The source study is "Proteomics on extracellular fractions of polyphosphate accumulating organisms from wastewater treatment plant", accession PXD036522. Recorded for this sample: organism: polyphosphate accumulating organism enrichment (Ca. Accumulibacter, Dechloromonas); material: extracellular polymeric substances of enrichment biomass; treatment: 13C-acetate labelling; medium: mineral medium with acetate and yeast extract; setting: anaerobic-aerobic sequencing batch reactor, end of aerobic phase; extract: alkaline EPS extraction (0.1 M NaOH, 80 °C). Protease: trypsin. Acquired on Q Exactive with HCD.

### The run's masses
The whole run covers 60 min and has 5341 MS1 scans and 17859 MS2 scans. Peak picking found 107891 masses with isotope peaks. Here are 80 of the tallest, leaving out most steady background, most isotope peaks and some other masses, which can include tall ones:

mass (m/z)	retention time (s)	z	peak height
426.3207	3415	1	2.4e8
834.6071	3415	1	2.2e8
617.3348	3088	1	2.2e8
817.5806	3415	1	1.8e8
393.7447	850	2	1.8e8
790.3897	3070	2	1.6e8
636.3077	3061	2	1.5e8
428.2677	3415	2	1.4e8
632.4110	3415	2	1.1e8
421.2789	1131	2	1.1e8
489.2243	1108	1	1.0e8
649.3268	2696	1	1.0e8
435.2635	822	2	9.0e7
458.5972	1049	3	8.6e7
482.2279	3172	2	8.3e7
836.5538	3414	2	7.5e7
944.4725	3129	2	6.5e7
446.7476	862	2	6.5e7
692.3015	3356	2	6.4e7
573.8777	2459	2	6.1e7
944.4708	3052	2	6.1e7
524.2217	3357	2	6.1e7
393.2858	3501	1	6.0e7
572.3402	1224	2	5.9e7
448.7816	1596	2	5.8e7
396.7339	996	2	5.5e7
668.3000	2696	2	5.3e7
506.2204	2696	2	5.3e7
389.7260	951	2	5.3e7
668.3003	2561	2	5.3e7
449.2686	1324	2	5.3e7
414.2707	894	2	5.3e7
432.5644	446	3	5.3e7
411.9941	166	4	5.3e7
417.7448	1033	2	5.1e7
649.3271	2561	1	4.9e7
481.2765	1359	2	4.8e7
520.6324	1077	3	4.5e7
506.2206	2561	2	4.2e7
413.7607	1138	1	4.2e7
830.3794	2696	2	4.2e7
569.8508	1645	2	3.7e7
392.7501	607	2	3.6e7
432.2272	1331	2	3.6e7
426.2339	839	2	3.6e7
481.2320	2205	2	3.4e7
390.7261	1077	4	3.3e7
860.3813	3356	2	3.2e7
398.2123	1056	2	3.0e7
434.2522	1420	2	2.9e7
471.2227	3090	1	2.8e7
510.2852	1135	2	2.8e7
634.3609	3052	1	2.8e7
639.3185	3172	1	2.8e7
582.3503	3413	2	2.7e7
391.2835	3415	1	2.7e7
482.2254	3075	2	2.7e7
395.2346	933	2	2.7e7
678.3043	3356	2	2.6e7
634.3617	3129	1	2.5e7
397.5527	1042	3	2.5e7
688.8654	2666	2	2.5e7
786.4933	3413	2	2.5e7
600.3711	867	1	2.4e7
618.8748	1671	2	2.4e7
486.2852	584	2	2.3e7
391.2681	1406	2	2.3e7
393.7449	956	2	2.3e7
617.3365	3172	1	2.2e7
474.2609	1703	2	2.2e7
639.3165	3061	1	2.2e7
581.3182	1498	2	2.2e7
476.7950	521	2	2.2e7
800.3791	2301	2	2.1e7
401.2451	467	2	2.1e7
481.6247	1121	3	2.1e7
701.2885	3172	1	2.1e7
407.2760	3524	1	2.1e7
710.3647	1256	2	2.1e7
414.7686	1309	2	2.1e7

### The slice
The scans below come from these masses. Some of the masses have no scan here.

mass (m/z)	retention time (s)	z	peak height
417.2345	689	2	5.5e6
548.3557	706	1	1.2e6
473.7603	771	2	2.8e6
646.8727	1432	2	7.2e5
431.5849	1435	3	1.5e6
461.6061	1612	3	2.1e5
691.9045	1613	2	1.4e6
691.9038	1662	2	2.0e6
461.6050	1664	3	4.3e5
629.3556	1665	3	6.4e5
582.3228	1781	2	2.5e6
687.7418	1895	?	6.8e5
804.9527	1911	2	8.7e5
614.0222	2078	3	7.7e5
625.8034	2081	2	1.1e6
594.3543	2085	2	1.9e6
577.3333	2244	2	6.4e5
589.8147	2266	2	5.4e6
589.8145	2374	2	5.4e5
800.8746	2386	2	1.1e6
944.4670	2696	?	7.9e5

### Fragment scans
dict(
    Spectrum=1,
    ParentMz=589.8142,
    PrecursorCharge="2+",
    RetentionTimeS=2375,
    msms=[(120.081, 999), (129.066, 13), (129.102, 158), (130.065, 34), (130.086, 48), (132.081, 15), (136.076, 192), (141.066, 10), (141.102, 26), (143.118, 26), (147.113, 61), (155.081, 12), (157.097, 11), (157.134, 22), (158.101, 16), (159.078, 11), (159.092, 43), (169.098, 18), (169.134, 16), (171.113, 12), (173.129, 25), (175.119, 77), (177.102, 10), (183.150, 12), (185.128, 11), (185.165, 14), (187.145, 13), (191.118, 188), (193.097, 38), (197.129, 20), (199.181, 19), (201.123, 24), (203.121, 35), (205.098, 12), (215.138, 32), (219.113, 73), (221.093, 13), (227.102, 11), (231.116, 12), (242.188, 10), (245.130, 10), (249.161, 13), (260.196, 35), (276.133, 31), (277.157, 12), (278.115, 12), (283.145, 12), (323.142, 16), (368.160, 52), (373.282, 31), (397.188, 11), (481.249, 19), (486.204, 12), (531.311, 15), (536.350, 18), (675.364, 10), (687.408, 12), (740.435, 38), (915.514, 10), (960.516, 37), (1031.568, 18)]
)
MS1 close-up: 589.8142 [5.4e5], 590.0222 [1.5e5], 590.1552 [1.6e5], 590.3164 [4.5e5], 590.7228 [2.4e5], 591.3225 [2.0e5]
Candidate sequences:
1) FAGYGFYLLK (confidence 99%)
Ions assigned: 120.081 is imm(F), 136.076 is imm(Y), 191.118 is a(2), 129.102 is y(1)-H2O, 219.113 is b(2), 147.113 is y(1), 368.160 is int(YGF), 130.086 is y(1)-NH3, 740.435 is y(6), 193.097 is int(GY-CO), 960.516 is y(8), 260.196 is y(2), 276.133 is b(3), 373.282 is y(3), 1031.568 is y(9), 536.350 is y(4), 129.066 is int(AG), 221.093 is int(GY), 249.161 is int(YL-CO), 277.157 is int(YL), 278.115 is int(GYG), 205.098 is int(GF), 177.102 is int(GF-CO), 242.188 is y(2)-H2O

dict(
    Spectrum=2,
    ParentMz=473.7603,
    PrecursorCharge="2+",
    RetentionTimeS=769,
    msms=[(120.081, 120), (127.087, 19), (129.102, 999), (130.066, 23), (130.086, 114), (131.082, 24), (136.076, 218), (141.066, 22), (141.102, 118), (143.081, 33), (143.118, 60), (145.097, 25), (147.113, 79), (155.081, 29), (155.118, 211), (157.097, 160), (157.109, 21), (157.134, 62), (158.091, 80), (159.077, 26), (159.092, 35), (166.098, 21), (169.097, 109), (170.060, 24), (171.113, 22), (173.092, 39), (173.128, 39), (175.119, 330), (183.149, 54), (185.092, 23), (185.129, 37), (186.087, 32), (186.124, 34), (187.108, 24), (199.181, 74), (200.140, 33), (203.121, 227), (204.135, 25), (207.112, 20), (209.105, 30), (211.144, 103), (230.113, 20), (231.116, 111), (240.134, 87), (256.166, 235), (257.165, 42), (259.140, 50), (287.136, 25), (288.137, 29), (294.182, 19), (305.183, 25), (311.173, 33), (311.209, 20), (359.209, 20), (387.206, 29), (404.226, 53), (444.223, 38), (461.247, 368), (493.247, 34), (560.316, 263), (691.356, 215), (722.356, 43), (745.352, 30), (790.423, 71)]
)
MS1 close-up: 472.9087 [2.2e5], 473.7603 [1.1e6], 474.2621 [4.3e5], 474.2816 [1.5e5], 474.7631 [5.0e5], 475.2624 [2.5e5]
Candidate sequences:
1) GVVMVGGATR (confidence 99%)
Ions assigned: 129.102 is a(2), 461.247 is y(5), 175.119 is y(1), 560.316 is y(6), 256.166 is b(3), 203.121 is int(VM-CO), 691.356 is y(7), 157.097 is b(2), 231.116 is int(VM), 158.091 is y(1)-NH3, 790.423 is y(8), 404.226 is y(4), 259.140 is y(2)-NH3, 173.092 is int(AT), 444.223 is y(5)-NH3, 186.087 is int(GGA), 155.081 is int(AT-H2O), 387.206 is b(4), 288.137 is int(MVG), 287.136 is int(GGAT), 145.097 is int(AT-CO), 157.109 is y(1)-H2O, 359.209 is a(4), 230.113 is int(GAT)

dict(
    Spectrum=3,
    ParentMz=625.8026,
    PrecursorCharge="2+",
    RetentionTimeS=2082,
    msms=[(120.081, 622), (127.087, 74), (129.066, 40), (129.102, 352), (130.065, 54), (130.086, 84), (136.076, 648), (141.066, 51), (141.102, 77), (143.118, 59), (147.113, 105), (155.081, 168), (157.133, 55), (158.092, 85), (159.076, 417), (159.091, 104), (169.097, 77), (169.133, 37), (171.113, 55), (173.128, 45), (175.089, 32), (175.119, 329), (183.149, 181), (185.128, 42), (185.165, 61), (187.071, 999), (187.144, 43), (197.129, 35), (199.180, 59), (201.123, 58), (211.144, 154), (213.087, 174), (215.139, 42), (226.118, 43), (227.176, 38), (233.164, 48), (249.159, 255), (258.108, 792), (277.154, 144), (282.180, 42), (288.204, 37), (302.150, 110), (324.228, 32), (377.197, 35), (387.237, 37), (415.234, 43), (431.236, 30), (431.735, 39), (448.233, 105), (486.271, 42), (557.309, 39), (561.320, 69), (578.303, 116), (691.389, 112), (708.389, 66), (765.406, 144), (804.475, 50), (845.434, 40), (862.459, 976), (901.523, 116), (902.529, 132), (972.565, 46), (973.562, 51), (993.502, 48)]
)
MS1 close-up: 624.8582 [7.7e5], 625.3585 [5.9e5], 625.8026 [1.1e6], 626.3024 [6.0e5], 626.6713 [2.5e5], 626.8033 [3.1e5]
Candidate sequences:
1) DAAMPGFIAAMR (confidence 99%)
Ions assigned: 187.071 is b(2), 862.459 is y(8), 258.108 is b(3), 120.081 is imm(F), 159.076 is a(2), 175.119 is y(1), 155.081 is int(PG), 765.406 is y(7), 302.150 is int(PGF), 448.233 is y(4), 158.092 is y(1)-NH3, 127.087 is int(PG-CO), 561.320 is y(5), 708.389 is y(6), 157.133 is int(IA-CO), 993.502 is y(9), 415.234 is int(PGFI), 486.271 is int(PGFIA), 185.128 is int(IA), 845.434 is y(8)-NH3, 557.309 is int(PGFIAA), 431.735 is y(8)++, 377.197 is y(3)

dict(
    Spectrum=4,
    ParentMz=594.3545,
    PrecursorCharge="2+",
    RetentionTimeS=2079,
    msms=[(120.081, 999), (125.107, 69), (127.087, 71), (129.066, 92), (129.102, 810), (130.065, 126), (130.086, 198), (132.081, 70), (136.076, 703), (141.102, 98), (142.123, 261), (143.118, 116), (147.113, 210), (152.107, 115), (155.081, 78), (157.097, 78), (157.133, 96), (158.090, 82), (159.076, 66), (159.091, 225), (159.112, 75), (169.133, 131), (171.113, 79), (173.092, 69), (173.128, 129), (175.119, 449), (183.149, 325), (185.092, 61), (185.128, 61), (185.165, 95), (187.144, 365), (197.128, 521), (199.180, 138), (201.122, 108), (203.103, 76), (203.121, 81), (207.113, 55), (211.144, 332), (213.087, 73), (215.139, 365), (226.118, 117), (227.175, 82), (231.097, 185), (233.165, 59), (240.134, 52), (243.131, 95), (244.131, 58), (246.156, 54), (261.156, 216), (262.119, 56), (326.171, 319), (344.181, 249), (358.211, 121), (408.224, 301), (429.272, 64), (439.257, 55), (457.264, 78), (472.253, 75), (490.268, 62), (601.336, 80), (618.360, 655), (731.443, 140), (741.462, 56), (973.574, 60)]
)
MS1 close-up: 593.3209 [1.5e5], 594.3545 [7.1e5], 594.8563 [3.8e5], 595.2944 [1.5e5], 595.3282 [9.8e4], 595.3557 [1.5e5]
Candidate sequences:
1) LTEIIPIFNK (confidence 99%)
Ions assigned: 120.081 is imm(F), 129.102 is y(1)-H2O, 618.360 is y(5), 197.128 is b(2)-H2O, 187.144 is a(2), 215.139 is b(2), 211.144 is int(IP), 183.149 is int(IP-CO), 326.171 is b(3)-H2O, 408.224 is y(3), 344.181 is b(3), 261.156 is y(2), 147.113 is y(1), 130.086 is y(1)-NH3, 231.097 is int(TE), 731.443 is y(6), 199.180 is int(II-CO), 358.211 is int(PIF), 227.175 is int(II), 601.336 is y(5)-NH3, 457.264 is b(4), 203.103 is int(TE-CO), 472.253 is int(PIFN), 213.087 is int(TE-H2O), 429.272 is a(4), 973.574 is y(8), 244.131 is y(2)-NH3, 262.119 is int(FN), 439.257 is b(4)-H2O

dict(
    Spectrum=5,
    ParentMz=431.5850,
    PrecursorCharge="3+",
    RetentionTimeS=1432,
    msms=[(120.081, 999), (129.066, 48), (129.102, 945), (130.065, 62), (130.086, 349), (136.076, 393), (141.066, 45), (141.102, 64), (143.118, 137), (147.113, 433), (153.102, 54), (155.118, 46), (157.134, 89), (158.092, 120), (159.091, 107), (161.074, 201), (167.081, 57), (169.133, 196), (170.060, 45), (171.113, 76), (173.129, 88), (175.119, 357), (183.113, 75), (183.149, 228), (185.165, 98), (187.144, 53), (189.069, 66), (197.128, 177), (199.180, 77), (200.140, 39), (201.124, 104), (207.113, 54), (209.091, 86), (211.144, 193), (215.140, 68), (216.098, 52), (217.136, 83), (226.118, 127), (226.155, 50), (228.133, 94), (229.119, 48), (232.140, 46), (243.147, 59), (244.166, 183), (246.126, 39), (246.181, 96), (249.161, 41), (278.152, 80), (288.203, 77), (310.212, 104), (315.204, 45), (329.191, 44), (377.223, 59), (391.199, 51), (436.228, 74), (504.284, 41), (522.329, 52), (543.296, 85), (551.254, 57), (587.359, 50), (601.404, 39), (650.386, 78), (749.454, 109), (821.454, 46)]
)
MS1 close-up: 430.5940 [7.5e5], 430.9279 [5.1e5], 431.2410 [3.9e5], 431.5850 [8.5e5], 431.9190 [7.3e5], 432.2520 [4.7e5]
Candidate sequences:
1) GMINKVQYLVK (confidence 99%)
Ions assigned: 129.102 is y(1)-H2O, 147.113 is y(1), 136.076 is imm(Y), 130.086 is y(1)-NH3, 161.074 is a(2), 749.454 is y(6), 246.181 is y(2), 650.386 is y(5), 189.069 is b(2), 522.329 is y(4), 391.199 is int(VQY), 504.284 is int(VQYL)

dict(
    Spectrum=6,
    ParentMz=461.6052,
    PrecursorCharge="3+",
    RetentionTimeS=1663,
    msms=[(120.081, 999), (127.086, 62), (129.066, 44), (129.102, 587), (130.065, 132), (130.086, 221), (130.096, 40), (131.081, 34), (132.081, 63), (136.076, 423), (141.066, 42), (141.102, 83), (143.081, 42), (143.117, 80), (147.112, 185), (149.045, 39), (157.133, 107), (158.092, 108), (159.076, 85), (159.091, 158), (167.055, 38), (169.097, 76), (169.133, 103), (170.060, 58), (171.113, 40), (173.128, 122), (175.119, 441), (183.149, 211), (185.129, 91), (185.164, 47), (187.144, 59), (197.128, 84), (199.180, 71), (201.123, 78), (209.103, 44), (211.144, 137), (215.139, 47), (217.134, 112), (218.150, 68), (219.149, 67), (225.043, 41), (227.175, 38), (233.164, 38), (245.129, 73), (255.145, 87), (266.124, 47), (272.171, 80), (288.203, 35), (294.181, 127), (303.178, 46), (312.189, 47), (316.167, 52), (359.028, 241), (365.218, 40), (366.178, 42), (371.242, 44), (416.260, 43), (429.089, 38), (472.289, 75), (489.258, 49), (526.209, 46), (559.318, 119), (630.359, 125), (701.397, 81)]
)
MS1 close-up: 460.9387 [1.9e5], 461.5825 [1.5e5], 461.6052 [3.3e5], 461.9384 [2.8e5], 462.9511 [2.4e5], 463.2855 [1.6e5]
Candidate sequences:
1) TGVPLTIAASTVPR (confidence 99%)
Ions assigned: 175.119 is y(1), 630.359 is y(6), 559.318 is y(5), 158.092 is y(1)-NH3, 255.145 is y(2)-NH3, 159.076 is b(2), 701.397 is y(7), 272.171 is y(2), 472.289 is y(4), 371.242 is y(3), 141.066 is b(2)-H2O, 131.081 is a(2)

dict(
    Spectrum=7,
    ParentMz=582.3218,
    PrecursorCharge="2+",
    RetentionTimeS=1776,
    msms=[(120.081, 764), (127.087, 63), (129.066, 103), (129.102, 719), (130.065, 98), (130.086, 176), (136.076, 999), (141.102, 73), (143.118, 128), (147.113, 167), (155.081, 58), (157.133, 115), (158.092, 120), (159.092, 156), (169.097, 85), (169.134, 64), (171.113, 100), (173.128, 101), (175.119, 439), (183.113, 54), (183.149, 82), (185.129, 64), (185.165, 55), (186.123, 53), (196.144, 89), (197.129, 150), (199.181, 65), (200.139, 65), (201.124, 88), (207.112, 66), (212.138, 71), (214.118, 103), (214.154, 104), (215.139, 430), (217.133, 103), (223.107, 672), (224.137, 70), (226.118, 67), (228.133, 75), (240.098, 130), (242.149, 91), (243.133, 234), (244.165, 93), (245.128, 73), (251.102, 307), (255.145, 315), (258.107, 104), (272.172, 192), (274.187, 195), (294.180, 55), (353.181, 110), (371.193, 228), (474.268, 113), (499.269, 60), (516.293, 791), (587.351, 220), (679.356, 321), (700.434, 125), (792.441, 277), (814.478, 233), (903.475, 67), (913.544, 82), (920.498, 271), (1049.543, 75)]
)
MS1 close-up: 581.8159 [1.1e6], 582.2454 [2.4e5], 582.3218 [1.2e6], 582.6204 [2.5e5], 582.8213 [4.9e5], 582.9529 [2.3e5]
Candidate sequences:
1) IEQLYPFPR selected as M+1 (confidence 99%)
Ions assigned: 136.076 is imm(Y), 516.293 is y(4), 120.081 is imm(F), 175.119 is y(1), 215.139 is a(2), 679.356 is y(5), 255.145 is y(2)-NH3, 792.441 is y(6), 920.498 is y(7), 243.133 is b(2), 371.193 is b(3), 272.172 is y(2), 240.098 is int(EQ-H2O), 158.092 is y(1)-NH3, 353.181 is b(3)-H2O, 258.107 is int(EQ), 214.154 is int(QL-CO), 217.133 is int(PF-CO), 242.149 is int(QL), 1049.543 is y(8), 245.128 is int(PF), 903.475 is y(7)-NH3, 499.269 is y(4)-NH3

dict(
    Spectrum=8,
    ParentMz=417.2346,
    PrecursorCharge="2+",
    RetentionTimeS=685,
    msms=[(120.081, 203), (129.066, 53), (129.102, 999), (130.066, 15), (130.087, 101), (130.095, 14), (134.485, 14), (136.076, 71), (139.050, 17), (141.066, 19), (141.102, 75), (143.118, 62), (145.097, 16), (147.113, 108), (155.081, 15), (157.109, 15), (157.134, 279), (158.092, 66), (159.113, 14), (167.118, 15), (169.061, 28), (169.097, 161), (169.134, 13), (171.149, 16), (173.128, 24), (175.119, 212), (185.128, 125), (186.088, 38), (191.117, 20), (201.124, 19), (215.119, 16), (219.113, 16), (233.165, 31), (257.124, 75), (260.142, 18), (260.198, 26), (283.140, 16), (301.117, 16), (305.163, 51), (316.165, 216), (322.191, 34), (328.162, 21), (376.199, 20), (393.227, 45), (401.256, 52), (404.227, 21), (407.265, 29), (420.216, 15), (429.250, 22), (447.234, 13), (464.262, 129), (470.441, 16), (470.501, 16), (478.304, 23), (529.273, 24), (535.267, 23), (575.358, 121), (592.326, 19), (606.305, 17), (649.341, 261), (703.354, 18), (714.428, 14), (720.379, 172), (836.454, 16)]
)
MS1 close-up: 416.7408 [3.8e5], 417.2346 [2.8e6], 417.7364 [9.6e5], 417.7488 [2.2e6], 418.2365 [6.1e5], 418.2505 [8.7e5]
Candidate sequences:
1) LAGQAAFR (confidence 99%)
Ions assigned: 157.134 is a(2), 649.341 is y(6), 175.119 is y(1), 120.081 is imm(F), 720.379 is y(7), 464.262 is y(4), 185.128 is b(2), 257.124 is int(AGQ), 158.092 is y(1)-NH3, 305.163 is y(2)-NH3, 393.227 is y(3), 322.191 is y(2), 328.162 is int(AGQA), 376.199 is y(3)-NH3, 592.326 is y(5), 703.354 is y(7)-NH3, 157.109 is y(1)-H2O, 167.118 is b(2)-H2O, 447.234 is y(4)-NH3

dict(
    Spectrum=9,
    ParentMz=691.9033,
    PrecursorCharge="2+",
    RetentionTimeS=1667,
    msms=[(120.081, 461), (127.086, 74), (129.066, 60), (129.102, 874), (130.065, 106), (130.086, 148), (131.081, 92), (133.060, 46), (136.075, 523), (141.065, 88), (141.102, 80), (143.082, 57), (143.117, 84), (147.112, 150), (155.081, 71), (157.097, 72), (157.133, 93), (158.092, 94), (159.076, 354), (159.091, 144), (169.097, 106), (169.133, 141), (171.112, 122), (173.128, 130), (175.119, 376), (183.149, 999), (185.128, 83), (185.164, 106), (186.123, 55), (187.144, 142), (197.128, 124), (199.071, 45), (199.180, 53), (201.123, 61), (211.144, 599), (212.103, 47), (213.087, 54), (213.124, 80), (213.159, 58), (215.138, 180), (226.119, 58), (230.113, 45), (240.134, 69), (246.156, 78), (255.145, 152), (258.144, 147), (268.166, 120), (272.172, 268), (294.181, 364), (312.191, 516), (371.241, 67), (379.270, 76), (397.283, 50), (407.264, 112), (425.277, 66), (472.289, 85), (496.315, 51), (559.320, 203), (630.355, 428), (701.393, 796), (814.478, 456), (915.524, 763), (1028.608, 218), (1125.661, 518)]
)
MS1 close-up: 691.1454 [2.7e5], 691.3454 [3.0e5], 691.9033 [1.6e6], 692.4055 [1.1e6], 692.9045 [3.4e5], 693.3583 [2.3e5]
Same neutral mass as scan 6, in a different charge state and at about the same time. The peaks in common include that scan's b(2), y(1), y(2), y(3), y(4), y(5), y(6) and y(7).
Candidate sequences:
1) TGVPLTIAASTVPR (confidence 99%)
Ions assigned: 183.149 is int(PL-CO), 129.102 is int(GV-CO), 701.393 is y(7), 915.524 is y(9), 211.144 is int(PL), 1125.661 is y(11), 312.191 is int(PLT), 814.478 is y(8), 630.355 is y(6), 175.119 is y(1), 294.181 is int(PLT-H2O), 159.076 is b(2), 272.172 is y(2), 1028.608 is y(10), 559.320 is y(5), 215.138 is int(LT), 255.145 is y(2)-NH3, 258.144 is b(3), 187.144 is int(LT-CO), 169.133 is int(VP-CO), 173.128 is int(TV-CO), 197.128 is int(VP), 158.092 is y(1)-NH3, 157.133 is int(IA-CO), 131.081 is a(2), 141.065 is b(2)-H2O, 472.289 is y(4), 185.128 is int(IA), 157.097 is int(GV), 240.134 is b(3)-H2O, 371.241 is y(3), 425.277 is int(PLTI), 201.123 is int(TV), 143.082 is int(AA), 496.315 is int(PLTIA), 212.103 is int(AAS-H2O), 230.113 is int(AAS)

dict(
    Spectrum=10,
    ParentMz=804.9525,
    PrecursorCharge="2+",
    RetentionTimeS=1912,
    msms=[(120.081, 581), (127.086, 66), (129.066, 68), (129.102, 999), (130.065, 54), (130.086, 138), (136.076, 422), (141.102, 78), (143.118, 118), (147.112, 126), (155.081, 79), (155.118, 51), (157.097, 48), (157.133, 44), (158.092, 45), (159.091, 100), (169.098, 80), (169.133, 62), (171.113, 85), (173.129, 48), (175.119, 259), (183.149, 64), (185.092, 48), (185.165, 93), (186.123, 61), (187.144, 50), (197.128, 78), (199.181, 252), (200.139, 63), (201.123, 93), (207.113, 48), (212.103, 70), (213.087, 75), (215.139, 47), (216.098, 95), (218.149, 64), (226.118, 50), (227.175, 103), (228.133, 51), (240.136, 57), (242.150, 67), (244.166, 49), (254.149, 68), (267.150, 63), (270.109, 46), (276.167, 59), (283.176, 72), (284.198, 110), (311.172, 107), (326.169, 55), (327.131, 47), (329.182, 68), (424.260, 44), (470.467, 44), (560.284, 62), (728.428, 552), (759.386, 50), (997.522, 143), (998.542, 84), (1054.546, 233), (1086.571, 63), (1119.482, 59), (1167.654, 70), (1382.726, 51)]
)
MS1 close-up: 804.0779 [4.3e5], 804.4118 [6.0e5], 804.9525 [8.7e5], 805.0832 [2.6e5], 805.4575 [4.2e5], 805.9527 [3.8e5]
Candidate sequences:
1) LIGASLGPGDPELITR (confidence 99%)
Ions assigned: 728.428 is y(6), 175.119 is y(1), 199.181 is a(2), 1054.546 is y(10), 997.522 is y(9), 284.198 is b(3), 227.175 is b(2), 216.098 is int(GAS), 212.103 is int(GPG), 1167.654 is y(11), 329.182 is int(IGAS), 242.150 is int(IGA), 276.167 is y(2), 1382.726 is y(14), 327.131 is int(GPGD), 270.109 is int(PGD), 158.092 is y(1)-NH3, 424.260 is b(5)-H2O

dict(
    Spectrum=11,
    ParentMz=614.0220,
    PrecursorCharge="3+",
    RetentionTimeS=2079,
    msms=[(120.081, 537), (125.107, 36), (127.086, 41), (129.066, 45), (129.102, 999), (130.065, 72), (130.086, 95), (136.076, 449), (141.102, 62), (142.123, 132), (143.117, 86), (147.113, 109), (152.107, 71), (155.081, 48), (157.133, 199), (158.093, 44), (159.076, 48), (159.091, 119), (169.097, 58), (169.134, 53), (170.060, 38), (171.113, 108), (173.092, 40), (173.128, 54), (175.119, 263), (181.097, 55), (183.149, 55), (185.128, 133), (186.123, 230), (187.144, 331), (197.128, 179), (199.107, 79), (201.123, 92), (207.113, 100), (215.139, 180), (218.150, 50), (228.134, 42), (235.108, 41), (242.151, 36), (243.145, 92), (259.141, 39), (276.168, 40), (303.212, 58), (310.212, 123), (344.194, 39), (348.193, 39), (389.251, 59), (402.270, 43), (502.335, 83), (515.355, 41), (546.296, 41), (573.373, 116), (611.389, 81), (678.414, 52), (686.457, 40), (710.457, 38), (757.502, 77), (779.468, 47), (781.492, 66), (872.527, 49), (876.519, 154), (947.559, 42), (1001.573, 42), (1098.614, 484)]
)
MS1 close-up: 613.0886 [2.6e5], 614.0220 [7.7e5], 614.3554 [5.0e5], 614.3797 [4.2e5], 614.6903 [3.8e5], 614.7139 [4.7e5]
Candidate sequences:
1) LTLATGGKPEDALALITR (confidence 99%)
Ions assigned: 1098.614 is y(10), 187.144 is a(2), 175.119 is y(1), 186.123 is y(3)-H2O++, 215.139 is b(2), 197.128 is b(2)-H2O, 310.212 is b(3)-H2O, 573.373 is y(5), 243.145 is int(GGK), 502.335 is y(4), 757.502 is y(7), 389.251 is y(3), 872.527 is y(8), 158.093 is y(1)-NH3, 1001.573 is y(9), 686.457 is y(6), 276.168 is y(2), 259.141 is y(2)-NH3, 344.194 is int(TGGK)

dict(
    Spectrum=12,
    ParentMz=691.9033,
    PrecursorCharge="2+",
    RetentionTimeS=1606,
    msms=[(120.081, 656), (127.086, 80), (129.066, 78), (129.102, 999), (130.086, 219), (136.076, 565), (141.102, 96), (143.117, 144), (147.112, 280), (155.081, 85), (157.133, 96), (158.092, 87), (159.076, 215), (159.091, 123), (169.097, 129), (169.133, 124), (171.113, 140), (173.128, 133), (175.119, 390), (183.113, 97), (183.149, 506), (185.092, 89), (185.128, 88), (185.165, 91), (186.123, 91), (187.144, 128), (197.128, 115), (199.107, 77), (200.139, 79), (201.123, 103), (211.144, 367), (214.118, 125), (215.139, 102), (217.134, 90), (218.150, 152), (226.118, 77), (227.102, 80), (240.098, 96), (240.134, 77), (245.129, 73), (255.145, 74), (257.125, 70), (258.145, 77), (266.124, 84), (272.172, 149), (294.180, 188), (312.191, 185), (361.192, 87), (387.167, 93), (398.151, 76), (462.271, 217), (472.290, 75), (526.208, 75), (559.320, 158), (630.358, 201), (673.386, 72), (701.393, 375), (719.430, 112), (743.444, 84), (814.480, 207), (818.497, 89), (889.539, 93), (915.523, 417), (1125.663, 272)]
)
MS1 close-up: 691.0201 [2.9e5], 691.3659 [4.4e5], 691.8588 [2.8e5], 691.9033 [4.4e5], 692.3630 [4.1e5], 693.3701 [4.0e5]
Same precursor as scan 9. The peaks in common include that scan's y(2), y(4), y(5), y(6), y(7), y(8), y(9) and y(11).
Candidate sequences:
1) TGVPLTIAASTVPR (confidence 99%)
Ions assigned: 915.523 is y(9), 175.119 is y(1), 701.393 is y(7), 1125.663 is y(11), 159.076 is b(2), 814.480 is y(8), 630.358 is y(6), 294.180 is int(PLT-H2O), 312.191 is int(PLT), 559.320 is y(5), 272.172 is y(2), 158.092 is y(1)-NH3, 240.134 is b(3)-H2O, 258.145 is b(3), 472.290 is y(4), 255.145 is y(2)-NH3

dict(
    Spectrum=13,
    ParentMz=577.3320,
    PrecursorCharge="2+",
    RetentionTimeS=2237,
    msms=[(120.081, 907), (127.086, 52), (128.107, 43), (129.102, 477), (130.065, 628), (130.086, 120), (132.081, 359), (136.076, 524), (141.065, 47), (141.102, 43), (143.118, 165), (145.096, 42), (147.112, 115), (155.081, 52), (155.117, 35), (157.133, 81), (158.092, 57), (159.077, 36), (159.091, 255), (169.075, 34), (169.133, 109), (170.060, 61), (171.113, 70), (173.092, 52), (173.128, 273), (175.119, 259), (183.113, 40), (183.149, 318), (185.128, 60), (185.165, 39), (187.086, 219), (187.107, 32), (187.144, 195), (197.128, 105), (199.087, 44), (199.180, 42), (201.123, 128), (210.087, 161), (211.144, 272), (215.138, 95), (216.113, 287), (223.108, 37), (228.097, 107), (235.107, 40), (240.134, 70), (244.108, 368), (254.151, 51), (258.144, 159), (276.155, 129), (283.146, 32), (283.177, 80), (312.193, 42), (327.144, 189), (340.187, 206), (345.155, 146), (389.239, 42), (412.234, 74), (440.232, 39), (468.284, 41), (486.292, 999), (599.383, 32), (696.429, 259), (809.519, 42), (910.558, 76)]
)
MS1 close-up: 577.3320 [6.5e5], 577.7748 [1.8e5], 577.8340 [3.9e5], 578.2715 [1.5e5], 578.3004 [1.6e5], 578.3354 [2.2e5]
Candidate sequences:
1) GWTLPIPLEK (confidence 99%)
Ions assigned: 486.292 is y(4), 129.102 is y(1)-H2O, 244.108 is b(2), 216.113 is a(2), 696.429 is y(6), 159.091 is imm(W), 340.187 is int(PLE), 327.144 is b(3)-H2O, 258.144 is y(2)-H2O, 345.155 is b(3), 276.155 is y(2), 130.086 is y(1)-NH3, 147.112 is y(1), 910.558 is y(8), 389.239 is y(3), 809.519 is y(7), 312.193 is int(TLP), 468.284 is y(4)-H2O, 440.232 is b(4)-H2O

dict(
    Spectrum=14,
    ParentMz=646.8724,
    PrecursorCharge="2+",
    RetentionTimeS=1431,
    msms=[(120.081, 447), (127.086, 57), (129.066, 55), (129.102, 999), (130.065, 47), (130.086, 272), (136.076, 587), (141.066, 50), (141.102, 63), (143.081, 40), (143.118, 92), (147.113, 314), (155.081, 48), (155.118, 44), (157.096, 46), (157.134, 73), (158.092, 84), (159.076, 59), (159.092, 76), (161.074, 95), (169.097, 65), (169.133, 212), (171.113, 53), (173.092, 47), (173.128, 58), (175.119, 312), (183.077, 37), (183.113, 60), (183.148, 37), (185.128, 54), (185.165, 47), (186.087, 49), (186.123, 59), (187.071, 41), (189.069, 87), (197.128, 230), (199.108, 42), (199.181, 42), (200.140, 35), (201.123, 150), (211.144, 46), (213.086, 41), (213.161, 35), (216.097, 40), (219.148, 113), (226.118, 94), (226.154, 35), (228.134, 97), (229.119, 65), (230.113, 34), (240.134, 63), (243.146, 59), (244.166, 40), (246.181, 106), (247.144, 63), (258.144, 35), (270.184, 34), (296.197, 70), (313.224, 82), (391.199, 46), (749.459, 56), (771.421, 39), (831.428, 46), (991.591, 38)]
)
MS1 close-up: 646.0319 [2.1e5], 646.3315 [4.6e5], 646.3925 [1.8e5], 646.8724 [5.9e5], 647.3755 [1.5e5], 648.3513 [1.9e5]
The same neutral mass as scan 5, in a different charge state and at about the same time. The peaks in common include that scan's b(2), y(1), y(2) and y(6).
Candidate sequences:
1) GMINKVQYLVK (confidence 99%)
Ions assigned: 129.102 is y(1)-H2O, 136.076 is imm(Y), 147.113 is y(1), 130.086 is y(1)-NH3, 246.181 is y(2), 161.074 is a(2), 189.069 is b(2), 749.459 is y(6), 391.199 is int(VQY), 771.421 is b(7), 991.591 is y(8)

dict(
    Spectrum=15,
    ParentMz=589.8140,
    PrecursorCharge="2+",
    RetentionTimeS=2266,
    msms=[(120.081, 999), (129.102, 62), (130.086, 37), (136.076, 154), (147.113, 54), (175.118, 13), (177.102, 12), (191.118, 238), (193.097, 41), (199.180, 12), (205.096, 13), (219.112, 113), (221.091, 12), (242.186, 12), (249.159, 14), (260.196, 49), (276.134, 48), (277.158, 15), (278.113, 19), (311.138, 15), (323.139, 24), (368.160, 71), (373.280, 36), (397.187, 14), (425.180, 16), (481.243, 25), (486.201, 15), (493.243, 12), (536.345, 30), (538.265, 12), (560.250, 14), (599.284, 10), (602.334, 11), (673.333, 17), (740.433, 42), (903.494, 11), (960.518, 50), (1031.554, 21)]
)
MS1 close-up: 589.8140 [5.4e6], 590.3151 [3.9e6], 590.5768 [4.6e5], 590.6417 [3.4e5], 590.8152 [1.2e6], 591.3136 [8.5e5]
Same precursor as scan 1, but 2 min earlier. Shared peaks include that scan's b(3), y(1), y(2), y(3), y(4), y(6), y(8) and y(9).
Candidate sequences:
1) FAGYGFYLLK (confidence 99%)
Ions assigned: 120.081 is imm(F), 191.118 is a(2), 136.076 is imm(Y), 219.112 is b(2), 368.160 is int(YGF), 129.102 is y(1)-H2O, 147.113 is y(1), 960.518 is y(8), 260.196 is y(2), 276.134 is b(3), 740.433 is y(6), 193.097 is int(GY-CO), 130.086 is y(1)-NH3, 373.280 is y(3), 536.345 is y(4), 481.243 is int(GFYL), 1031.554 is y(9), 278.113 is int(GYG), 425.180 is int(GYGF), 311.138 is int(FY), 205.096 is int(GF), 221.091 is int(GY), 242.186 is y(2)-H2O, 177.102 is int(GF-CO), 903.494 is y(7)

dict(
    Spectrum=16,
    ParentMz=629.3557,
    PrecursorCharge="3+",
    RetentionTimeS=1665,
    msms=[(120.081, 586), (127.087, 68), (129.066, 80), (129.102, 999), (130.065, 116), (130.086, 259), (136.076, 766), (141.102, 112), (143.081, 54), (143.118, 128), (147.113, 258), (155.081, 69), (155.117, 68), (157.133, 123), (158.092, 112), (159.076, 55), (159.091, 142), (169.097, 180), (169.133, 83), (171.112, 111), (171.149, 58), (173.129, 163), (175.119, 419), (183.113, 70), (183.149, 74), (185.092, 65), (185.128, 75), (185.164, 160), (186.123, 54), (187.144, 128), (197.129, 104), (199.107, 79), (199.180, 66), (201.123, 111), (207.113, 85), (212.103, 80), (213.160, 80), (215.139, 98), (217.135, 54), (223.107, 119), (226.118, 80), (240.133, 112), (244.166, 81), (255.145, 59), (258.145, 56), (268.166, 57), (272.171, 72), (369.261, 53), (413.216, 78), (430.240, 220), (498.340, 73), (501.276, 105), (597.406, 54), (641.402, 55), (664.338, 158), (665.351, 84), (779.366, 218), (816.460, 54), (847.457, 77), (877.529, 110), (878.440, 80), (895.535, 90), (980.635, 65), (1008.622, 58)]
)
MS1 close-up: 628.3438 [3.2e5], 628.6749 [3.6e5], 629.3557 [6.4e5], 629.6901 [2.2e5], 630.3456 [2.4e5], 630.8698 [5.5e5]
Candidate sequences:
1) VIRPGGTLTIVDYAPASR (confidence 99%)
Ions assigned: 136.076 is imm(Y), 175.119 is y(1), 430.240 is y(4), 779.366 is y(7), 185.164 is a(2), 664.338 is y(6), 240.133 is int(APA), 158.092 is y(1)-NH3, 877.529 is b(9)-H2O, 501.276 is y(5), 895.535 is b(9), 207.113 is y(4)-NH3++, 212.103 is int(PGG), 878.440 is y(8), 213.160 is b(2), 413.216 is y(4)-NH3, 1008.622 is b(10), 369.261 is b(3)

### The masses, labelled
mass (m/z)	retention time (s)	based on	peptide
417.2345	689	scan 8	LAGQAAFR
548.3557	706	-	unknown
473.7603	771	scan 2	GVVMVGGATR
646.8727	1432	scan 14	GMINKVQYLVK
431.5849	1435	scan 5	GMINKVQYLVK
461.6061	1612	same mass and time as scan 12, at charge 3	TGVPLTIAASTVPR
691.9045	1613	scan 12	TGVPLTIAASTVPR
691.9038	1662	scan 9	TGVPLTIAASTVPR
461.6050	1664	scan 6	TGVPLTIAASTVPR
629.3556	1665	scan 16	VIRPGGTLTIVDYAPASR
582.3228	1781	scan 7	IEQLYPFPR selected as M+1
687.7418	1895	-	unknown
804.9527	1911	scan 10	LIGASLGPGDPELITR
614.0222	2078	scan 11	LTLATGGKPEDALALITR
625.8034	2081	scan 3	DAAMPGFIAAMR
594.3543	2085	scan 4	LTEIIPIFNK
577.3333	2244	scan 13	GWTLPIPLEK
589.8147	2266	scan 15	FAGYGFYLLK
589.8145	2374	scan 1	FAGYGFYLLK
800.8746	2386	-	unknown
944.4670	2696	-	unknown